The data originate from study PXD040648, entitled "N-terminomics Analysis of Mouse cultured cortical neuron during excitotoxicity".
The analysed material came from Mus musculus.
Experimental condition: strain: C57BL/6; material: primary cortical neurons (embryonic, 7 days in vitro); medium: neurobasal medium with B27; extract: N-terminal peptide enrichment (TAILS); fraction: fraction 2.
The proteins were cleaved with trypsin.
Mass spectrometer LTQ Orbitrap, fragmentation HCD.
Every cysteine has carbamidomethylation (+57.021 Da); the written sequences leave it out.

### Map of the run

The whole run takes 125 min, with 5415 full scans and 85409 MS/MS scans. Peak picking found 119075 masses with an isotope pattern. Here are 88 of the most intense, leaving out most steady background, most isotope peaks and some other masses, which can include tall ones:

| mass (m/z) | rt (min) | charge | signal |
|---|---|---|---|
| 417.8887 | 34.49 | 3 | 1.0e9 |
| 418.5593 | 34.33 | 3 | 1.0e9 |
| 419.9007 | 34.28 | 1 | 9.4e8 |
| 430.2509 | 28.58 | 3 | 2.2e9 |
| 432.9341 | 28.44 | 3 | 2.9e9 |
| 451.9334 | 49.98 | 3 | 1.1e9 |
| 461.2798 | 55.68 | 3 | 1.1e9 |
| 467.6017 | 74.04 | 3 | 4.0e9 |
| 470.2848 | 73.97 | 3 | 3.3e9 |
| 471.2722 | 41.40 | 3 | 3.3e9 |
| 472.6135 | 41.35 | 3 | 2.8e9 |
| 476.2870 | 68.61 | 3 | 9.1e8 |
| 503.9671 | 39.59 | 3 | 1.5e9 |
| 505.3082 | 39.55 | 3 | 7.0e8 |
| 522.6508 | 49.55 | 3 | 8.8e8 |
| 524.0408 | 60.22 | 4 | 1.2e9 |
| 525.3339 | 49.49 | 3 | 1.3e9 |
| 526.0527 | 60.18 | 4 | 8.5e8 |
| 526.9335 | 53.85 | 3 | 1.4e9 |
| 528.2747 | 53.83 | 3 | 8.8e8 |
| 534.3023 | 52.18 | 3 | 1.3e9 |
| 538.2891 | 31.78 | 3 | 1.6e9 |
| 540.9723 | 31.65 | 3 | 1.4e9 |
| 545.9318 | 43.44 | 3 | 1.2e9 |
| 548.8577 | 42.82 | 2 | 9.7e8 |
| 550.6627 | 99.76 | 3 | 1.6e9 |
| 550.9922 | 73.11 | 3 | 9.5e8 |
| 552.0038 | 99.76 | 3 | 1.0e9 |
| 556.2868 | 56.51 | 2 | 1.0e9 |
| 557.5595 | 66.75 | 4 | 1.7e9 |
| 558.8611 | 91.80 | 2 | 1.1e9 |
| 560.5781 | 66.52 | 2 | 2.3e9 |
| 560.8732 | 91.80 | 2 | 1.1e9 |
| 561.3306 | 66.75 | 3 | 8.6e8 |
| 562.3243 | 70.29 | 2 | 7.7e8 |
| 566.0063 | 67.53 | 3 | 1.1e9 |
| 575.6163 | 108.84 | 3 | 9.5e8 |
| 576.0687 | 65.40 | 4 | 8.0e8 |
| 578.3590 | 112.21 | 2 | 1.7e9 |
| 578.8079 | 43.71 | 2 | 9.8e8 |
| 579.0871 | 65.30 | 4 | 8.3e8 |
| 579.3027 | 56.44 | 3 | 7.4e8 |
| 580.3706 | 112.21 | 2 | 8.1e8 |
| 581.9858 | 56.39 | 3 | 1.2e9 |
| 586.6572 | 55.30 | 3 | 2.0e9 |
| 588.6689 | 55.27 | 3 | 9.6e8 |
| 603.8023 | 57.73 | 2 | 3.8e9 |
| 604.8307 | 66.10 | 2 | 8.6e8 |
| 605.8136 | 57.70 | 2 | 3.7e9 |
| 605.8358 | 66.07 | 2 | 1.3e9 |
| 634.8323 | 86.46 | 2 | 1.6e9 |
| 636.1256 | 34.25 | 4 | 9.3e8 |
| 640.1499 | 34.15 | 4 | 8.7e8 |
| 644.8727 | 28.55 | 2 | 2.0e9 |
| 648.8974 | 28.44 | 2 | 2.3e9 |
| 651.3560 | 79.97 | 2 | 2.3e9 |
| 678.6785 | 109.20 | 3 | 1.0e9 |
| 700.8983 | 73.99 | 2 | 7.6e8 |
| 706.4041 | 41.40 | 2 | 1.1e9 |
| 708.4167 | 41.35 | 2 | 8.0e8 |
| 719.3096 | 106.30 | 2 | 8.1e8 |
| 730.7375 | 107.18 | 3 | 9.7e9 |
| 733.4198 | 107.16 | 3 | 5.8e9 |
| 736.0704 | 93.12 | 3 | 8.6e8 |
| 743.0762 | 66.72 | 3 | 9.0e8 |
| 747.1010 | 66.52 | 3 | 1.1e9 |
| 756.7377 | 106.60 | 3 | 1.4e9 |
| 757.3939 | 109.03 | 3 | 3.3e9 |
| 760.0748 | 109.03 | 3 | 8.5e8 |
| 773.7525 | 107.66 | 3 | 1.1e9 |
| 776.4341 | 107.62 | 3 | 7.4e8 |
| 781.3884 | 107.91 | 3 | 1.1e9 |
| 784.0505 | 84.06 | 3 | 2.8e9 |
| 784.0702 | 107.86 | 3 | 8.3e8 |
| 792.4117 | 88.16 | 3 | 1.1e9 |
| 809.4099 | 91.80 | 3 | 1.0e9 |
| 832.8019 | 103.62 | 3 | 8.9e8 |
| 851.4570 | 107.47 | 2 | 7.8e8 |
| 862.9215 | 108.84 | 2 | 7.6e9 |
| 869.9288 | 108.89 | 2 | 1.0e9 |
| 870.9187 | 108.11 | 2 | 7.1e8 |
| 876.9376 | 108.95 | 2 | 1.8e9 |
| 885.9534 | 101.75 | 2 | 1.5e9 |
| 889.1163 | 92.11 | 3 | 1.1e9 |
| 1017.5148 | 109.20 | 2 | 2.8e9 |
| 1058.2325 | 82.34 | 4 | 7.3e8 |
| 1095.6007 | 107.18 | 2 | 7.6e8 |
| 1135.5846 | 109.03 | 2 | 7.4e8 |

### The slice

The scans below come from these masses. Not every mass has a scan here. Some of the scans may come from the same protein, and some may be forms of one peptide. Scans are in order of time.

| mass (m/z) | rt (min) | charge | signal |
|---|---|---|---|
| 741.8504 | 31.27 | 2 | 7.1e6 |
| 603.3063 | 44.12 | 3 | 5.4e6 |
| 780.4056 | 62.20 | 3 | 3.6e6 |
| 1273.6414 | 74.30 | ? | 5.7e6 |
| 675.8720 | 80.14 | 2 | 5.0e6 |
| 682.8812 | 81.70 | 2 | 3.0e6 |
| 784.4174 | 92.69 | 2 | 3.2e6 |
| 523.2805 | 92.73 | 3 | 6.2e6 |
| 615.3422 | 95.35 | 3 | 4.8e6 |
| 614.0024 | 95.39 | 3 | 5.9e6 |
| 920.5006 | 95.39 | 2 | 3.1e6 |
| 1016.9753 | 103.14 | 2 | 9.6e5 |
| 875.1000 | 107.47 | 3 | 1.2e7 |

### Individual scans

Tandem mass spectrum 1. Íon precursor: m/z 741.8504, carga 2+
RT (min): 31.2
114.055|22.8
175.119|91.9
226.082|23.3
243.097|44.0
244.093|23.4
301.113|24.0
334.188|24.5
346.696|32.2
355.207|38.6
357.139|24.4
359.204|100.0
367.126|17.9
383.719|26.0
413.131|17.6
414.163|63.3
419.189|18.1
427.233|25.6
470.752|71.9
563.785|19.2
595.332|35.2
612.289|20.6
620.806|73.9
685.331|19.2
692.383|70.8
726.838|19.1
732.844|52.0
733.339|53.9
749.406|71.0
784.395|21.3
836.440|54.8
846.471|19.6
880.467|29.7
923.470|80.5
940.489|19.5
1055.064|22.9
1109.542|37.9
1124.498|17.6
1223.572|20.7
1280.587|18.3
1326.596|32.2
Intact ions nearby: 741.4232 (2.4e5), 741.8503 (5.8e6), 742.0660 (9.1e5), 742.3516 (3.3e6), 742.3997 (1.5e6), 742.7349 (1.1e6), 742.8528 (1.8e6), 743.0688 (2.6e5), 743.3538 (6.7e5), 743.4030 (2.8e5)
Best hit: (+42.01)-AENGESSGPPRPSR [near certain]
From: Ubiquilin-2 (Ubqln2, Q9QZM0)
Assigned peaks: 175.119 (y1), 359.204 (y3), 383.719 (y7(2+)), 427.233 (y8(2+)), 940.489 (y9), 470.752 (y9(2+)), 563.785 (y11(2+)), 620.806 (y12(2+)), 685.331 (y13(2+)), 114.055 (b1), 243.097 (b2), 357.139 (b3), 414.163 (b4), 1124.498 (b11), 595.332 (y5-NH3), 692.383 (y6-NH3), 749.406 (y7-NH3), 836.440 (y8-NH3), 923.470 (y9-NH3), 1109.542 (y11-NH3), 1223.572 (y12-NH3), 612.289 (y12-NH3(2+)), 732.844 (precursor-H2O(2+)), 733.339 (precursor-NH3(2+)), 226.082 (int(EN-H2O)), 244.093 (int(EN)), 301.113 (int(ENG))

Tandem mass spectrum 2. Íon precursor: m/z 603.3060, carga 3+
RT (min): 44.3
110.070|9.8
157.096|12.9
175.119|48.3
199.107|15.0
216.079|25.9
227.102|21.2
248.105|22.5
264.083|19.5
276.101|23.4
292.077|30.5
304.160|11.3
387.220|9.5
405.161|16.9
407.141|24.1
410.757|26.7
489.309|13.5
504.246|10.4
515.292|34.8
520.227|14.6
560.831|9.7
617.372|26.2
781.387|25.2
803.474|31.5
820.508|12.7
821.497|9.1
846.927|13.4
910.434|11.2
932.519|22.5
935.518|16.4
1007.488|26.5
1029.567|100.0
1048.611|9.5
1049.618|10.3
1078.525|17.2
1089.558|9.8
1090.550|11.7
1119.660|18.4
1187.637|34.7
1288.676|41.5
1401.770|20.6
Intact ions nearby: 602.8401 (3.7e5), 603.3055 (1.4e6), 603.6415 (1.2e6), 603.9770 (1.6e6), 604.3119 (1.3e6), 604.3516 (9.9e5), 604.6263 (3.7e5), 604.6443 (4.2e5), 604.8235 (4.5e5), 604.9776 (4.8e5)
Best hit: (+28.03)-SCMLTGTPESVQSAK(+28.03)R [very likely]
From: Far upstream element-binding protein 1 (Fubp1, Q91WJ8)
Assigned peaks: 175.119 (y1), 489.309 (y4), 617.372 (y5), 803.474 (y7), 932.519 (y8), 1029.567 (y9), 515.292 (y9(2+)), 1187.637 (y11), 1288.676 (y12), 1401.770 (y13), 846.927 (y15(2+)), 276.101 (b2), 407.141 (b3), 520.227 (b4), 248.105 (a2), 199.107 (int(TP)), 227.102 (int(PE)), 264.083 (int(CM-CO)), 292.077 (int(CM)), 405.161 (int(CML))

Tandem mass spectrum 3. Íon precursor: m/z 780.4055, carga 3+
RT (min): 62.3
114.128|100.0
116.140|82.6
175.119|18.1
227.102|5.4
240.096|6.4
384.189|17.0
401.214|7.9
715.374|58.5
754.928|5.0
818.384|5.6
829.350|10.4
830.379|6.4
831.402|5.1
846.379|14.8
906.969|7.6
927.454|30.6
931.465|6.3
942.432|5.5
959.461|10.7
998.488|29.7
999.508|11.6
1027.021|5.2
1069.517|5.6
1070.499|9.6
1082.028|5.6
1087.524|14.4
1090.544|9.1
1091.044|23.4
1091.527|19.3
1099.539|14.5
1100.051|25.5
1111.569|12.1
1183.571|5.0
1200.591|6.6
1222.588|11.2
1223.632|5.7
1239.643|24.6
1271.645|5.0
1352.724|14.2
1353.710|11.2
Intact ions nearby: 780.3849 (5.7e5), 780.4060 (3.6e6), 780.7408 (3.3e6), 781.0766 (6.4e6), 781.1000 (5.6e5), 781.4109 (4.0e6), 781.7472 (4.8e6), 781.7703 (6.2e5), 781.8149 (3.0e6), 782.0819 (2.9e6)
Best hit: (+28.03)-IQQESGCK(+28.03)IQIAPDSGGLPER [very likely]
From: Far upstream element-binding protein 1 (Fubp1, Q91WJ8)
Assigned peaks: 175.119 (y1), 401.214 (y3), 715.374 (y7), 927.454 (y9), 998.488 (y10), 1111.569 (y11), 1239.643 (y12), 1352.724 (y13), 754.928 (y14(2+)), 906.969 (y17(2+)), 1099.539 (y20(2+)), 384.189 (y3-NH3), 1222.588 (y12-NH3), 1027.021 (y19-NH3(2+)), 1090.544 (y20-H2O(2+)), 1091.044 (y20-NH3(2+)), 114.128 (a1), 227.102 (int(PE))

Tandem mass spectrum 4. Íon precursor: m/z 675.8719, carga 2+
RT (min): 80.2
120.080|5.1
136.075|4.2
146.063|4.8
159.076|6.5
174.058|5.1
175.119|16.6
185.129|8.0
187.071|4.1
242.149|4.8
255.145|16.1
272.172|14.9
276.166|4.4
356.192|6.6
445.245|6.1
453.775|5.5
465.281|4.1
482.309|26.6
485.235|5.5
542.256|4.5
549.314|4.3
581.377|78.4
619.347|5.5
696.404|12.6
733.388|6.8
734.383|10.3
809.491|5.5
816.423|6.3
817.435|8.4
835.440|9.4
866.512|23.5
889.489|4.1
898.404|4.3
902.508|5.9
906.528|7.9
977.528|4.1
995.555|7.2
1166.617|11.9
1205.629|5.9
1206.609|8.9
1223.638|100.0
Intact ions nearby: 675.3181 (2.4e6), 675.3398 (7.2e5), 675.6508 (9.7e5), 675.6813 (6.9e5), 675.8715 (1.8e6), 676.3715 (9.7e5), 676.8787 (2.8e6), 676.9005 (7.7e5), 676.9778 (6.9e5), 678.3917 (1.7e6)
Best hit: none found

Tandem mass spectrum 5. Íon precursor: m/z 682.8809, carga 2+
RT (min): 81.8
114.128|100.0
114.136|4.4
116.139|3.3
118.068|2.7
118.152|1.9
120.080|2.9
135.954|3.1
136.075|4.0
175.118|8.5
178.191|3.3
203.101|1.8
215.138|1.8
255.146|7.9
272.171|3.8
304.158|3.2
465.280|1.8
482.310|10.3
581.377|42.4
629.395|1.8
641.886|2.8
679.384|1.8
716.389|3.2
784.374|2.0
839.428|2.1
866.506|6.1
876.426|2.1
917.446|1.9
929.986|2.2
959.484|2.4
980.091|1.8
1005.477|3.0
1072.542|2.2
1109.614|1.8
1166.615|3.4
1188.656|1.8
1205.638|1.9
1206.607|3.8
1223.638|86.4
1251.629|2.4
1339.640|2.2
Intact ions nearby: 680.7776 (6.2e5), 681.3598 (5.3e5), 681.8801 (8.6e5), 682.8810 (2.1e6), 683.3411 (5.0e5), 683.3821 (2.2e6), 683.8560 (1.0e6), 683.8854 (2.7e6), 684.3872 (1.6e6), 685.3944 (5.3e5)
Best hit: (+28.03)-IGGNEGIDVPIPR [very likely]
From: Far upstream element-binding protein 1 (Fubp1, Q91WJ8)
Assigned peaks: 175.118 (y1), 272.171 (y2), 482.310 (y4), 581.377 (y5), 866.506 (y8), 1166.615 (y11), 1223.638 (y12), 784.374 (b8), 255.146 (y2-NH3), 465.280 (y4-NH3), 679.384 (y6-NH3), 1205.638 (y12-H2O), 1206.607 (y12-NH3), 114.128 (a1)

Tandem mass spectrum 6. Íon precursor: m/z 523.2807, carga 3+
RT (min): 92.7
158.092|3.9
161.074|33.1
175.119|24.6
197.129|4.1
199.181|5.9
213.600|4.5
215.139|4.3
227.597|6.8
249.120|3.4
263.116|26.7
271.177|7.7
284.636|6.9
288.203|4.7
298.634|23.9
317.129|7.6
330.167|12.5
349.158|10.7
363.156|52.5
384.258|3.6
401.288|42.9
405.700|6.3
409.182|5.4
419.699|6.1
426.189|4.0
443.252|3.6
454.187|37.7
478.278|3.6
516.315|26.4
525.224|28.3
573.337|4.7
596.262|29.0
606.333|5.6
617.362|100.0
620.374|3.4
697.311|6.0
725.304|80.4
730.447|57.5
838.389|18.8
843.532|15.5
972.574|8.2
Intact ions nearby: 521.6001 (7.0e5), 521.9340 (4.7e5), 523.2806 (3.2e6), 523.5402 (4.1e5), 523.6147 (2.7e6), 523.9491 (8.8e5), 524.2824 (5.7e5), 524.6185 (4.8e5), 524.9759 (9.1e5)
Best hit: (+28.03)-CQHAAEIITDLLR [very likely]
From: Far upstream element-binding protein 1 (Fubp1, Q91WJ8)
Assigned peaks: 175.119 (y1), 288.203 (y2), 401.288 (y3), 516.315 (y4), 617.362 (y5), 730.447 (y6), 843.532 (y7), 972.574 (y8), 317.129 (b2), 454.187 (b3), 227.597 (b3(2+)), 525.224 (b4), 263.116 (b4(2+)), 596.262 (b5), 298.634 (b5(2+)), 725.304 (b6), 363.156 (b6(2+)), 838.389 (b7), 419.699 (b7(2+)), 158.092 (y1-NH3), 271.177 (y2-NH3), 384.258 (y3-NH3), 478.278 (y8-NH3(2+)), 161.074 (a1), 426.189 (a3), 697.311 (a6), 197.129 (int(IT-H2O)), 215.139 (int(IT)), 330.167 (int(ITD)), 409.182 (int(HAAE)), 443.252 (int(IITD))

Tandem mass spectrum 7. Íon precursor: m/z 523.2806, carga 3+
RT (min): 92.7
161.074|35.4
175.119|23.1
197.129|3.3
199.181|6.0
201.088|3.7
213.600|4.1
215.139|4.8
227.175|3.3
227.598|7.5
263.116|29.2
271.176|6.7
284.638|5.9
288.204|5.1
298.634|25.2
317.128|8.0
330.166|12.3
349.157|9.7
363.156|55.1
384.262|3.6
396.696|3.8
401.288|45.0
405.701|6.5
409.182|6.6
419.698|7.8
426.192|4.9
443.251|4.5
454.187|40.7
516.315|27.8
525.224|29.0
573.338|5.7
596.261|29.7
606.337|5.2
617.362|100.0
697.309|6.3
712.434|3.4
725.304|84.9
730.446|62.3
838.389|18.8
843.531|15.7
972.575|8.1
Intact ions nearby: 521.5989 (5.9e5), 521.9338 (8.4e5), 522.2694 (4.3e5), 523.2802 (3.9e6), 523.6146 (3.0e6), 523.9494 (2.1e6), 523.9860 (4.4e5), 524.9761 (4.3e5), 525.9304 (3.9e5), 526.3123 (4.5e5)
The same precursor as scan 6 and at about the same time. Recurring here: scan 6's y1, y2, y3, y4, y5, y6, y7 and y8.
Best hit: (+28.03)-CQHAAEIITDLLR [very likely]
From: Far upstream element-binding protein 1 (Fubp1, Q91WJ8)
Assigned peaks: 175.119 (y1), 288.204 (y2), 401.288 (y3), 516.315 (y4), 617.362 (y5), 730.446 (y6), 843.531 (y7), 972.575 (y8), 317.128 (b2), 454.187 (b3), 227.598 (b3(2+)), 525.224 (b4), 263.116 (b4(2+)), 596.261 (b5), 298.634 (b5(2+)), 725.304 (b6), 363.156 (b6(2+)), 838.389 (b7), 419.698 (b7(2+)), 271.176 (y2-NH3), 384.262 (y3-NH3), 712.434 (y6-H2O), 161.074 (a1), 426.192 (a3), 697.309 (a6), 197.129 (int(IT-H2O)), 199.181 (int(II-CO)), 201.088 (int(AE)), 215.139 (int(IT)), 227.175 (int(II)), 330.166 (int(ITD)), 409.182 (int(HAAE)), 443.251 (int(IITD))

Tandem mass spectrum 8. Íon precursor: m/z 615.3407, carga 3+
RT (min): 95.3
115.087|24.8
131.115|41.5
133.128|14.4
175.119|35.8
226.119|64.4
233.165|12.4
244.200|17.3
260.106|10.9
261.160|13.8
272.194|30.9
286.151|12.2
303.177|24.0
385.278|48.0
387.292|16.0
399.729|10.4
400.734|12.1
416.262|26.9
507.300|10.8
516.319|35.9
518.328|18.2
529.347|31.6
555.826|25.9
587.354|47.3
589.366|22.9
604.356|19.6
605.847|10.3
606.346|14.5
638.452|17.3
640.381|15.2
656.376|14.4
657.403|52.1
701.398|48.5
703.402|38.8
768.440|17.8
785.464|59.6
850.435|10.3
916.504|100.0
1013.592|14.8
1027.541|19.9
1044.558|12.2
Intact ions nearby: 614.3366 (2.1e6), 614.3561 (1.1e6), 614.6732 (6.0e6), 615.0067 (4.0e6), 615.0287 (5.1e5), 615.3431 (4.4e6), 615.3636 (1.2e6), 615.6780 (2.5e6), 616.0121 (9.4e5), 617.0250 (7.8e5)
Best hit: (+32.06)-QLIMANPQMQQLIQR [very likely]
From: Ubiquilin-2 (Ubqln2, Q9QZM0) (or a close relative)
Assigned peaks: 175.119 (y1), 303.177 (y2), 416.262 (y3), 529.347 (y4), 657.403 (y5), 785.464 (y6), 916.504 (y7), 1044.558 (y8), 387.292 (b3), 518.328 (b4), 589.366 (b5), 703.402 (b6), 286.151 (y2-NH3), 640.381 (y5-NH3), 768.440 (y6-NH3), 1027.541 (y8-NH3), 133.128 (a1), 226.119 (int(PQ)), 260.106 (int(QM))

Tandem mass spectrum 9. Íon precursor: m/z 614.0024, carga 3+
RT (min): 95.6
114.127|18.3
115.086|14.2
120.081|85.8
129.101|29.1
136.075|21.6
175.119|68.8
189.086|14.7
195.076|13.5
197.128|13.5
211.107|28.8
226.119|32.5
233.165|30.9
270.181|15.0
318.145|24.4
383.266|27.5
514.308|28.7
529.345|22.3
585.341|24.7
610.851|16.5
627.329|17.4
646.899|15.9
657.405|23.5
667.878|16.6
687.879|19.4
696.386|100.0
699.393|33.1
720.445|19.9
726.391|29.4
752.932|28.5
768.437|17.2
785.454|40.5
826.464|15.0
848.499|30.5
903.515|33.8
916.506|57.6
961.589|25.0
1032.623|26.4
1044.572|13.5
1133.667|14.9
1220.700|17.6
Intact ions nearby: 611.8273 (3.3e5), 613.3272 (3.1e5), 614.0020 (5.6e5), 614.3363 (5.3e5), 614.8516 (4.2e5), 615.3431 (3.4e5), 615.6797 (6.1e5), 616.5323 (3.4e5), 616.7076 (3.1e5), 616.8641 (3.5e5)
Compared with scan 8, the neutral mass is about 4.01 Da lighter. Recurring here: that scan's y1, y4, y5, y6, y7 and y8. Shifted by that mass: scan 8's b4 to 514.308, b5 to 585.341, b6 to 699.393.
Best hit: (+28.03)-QLIMANPQMQQLIQR [very likely]
From: Ubiquilin-2 (Ubqln2, Q9QZM0) (or a close relative)
Assigned peaks: 175.119 (y1), 529.345 (y4), 657.405 (y5), 785.454 (y6), 916.506 (y7), 1044.572 (y8), 270.181 (b2), 383.266 (b3), 514.308 (b4), 585.341 (b5), 699.393 (b6), 768.437 (y6-NH3), 129.101 (a1)

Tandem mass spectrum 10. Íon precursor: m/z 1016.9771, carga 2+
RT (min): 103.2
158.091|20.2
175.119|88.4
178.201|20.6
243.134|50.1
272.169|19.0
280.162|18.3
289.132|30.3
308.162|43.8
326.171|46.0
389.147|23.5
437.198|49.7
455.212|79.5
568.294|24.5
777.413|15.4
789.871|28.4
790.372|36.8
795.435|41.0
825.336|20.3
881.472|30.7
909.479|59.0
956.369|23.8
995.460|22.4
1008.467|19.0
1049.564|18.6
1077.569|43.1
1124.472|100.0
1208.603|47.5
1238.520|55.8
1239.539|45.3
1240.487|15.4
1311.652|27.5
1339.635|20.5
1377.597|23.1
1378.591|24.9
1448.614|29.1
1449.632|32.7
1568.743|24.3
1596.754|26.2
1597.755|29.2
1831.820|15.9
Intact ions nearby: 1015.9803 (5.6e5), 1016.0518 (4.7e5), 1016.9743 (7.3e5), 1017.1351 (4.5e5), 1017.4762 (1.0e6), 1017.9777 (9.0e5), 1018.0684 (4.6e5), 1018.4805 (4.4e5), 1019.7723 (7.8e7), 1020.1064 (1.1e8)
Best hit: (-17.03)-QTLELARNPAMMQEMMR [toss-up]; (-17.03)-QTLEIARNPAMMQEMMR [toss-up]
From: Ubiquilin-2 (Ubqln2, Q9QZM0) (or a close relative)
Assigned peaks (first sequence): 175.119 (y1), 437.198 (y3), 825.336 (y6), 956.369 (y7), 1124.472 (y9), 1238.520 (y10), 789.871 (y13(2+)), 326.171 (b3), 455.212 (b4), 568.294 (b5), 795.435 (b7), 909.479 (b8), 1077.569 (b10), 1208.603 (b11), 1339.635 (b12), 1596.754 (b14), 158.091 (y1-NH3), 289.132 (y2-NH3), 1377.597 (y11-NH3), 1448.614 (y12-NH3), 308.162 (b3-H2O), 777.413 (b7-H2O), 790.372 (b14-NH3(2+)), 1311.652 (a12), 1008.467 (precursor-NH3(2+)), 243.134 (int(LE)), 389.147 (int(MQE)), 1378.591 (y11-NH3+i), 1597.755 (b14+i)

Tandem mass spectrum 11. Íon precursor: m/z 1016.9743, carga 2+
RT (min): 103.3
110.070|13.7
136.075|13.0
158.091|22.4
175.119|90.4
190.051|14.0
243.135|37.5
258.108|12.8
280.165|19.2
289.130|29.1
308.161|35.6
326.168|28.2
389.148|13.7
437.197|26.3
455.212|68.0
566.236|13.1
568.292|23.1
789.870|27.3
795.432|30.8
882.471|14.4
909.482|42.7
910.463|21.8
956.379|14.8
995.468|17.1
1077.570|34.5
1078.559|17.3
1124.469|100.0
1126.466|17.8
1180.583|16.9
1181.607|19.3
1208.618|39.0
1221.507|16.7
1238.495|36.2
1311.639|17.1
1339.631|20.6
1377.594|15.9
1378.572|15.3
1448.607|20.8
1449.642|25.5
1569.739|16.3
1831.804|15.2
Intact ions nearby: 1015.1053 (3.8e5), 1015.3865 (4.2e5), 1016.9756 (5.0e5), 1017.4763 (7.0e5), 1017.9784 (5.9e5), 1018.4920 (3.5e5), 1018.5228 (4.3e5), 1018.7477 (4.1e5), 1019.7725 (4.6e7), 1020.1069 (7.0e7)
Best hit: (-17.03)-QTLELARNPAMMQEMMR [toss-up]; (-17.03)-QTLEIARNPAMMQEMMR [toss-up]
From: Ubiquilin-2 (Ubqln2, Q9QZM0) (or a close relative)
Assigned peaks (first sequence): 175.119 (y1), 437.197 (y3), 566.236 (y4), 956.379 (y7), 1124.469 (y9), 1238.495 (y10), 789.870 (y13(2+)), 326.168 (b3), 455.212 (b4), 568.292 (b5), 795.432 (b7), 909.482 (b8), 1077.570 (b10), 1208.618 (b11), 1339.631 (b12), 158.091 (y1-NH3), 289.130 (y2-NH3), 1221.507 (y10-NH3), 1377.594 (y11-NH3), 1448.607 (y12-NH3), 308.161 (b3-H2O), 243.135 (int(LE)), 258.108 (int(QE)), 389.148 (int(MQE))

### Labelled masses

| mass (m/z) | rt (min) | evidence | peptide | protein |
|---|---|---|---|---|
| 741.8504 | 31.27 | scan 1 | (+42.01)-AENGESSGPPRPSR | Ubqln2 |
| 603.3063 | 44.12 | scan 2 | (+28.03)-SCMLTGTPESVQSAK(+28.03)R | Fubp1 |
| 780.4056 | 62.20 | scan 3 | (+28.03)-IQQESGCK(+28.03)IQIAPDSGGLPER | Fubp1 |
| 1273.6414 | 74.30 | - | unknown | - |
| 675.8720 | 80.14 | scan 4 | unknown | - |
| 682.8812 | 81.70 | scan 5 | (+28.03)-IGGNEGIDVPIPR | Fubp1 |
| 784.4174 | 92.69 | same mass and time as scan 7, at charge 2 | (+28.03)-CQHAAEIITDLLR | Fubp1 |
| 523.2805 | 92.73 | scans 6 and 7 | (+28.03)-CQHAAEIITDLLR | Fubp1 |
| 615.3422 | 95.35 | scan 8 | (+32.06)-QLIMANPQMQQLIQR | Ubqln2 (or a close relative) |
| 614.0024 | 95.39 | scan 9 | (+28.03)-QLIMANPQMQQLIQR | Ubqln2 (or a close relative) |
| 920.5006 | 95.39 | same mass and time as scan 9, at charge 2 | (+28.03)-QLIMANPQMQQLIQR | Ubqln2 (or a close relative) |
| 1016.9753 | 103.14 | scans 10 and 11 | (-17.03)-QTLELARNPAMMQEMMR (I or L uncertain) | Ubqln2 (or a close relative) |
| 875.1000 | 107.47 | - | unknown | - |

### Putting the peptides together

- Scans 1, 8, 9, 10 and 11: 3 peptides of Ubiquilin-2 (Ubqln2, Q9QZM0). These scans cover residues 2-15, 214-228 and 244-260 of its 638 residues. 2 of the peptides could also come from a close relative.
- Scans 2, 3, 5, 6 and 7: 4 peptides of Far upstream element-binding protein 1 (Fubp1, Q91WJ8). These scans cover residues 122-158, 268-280 and 328-340 of its 651 residues.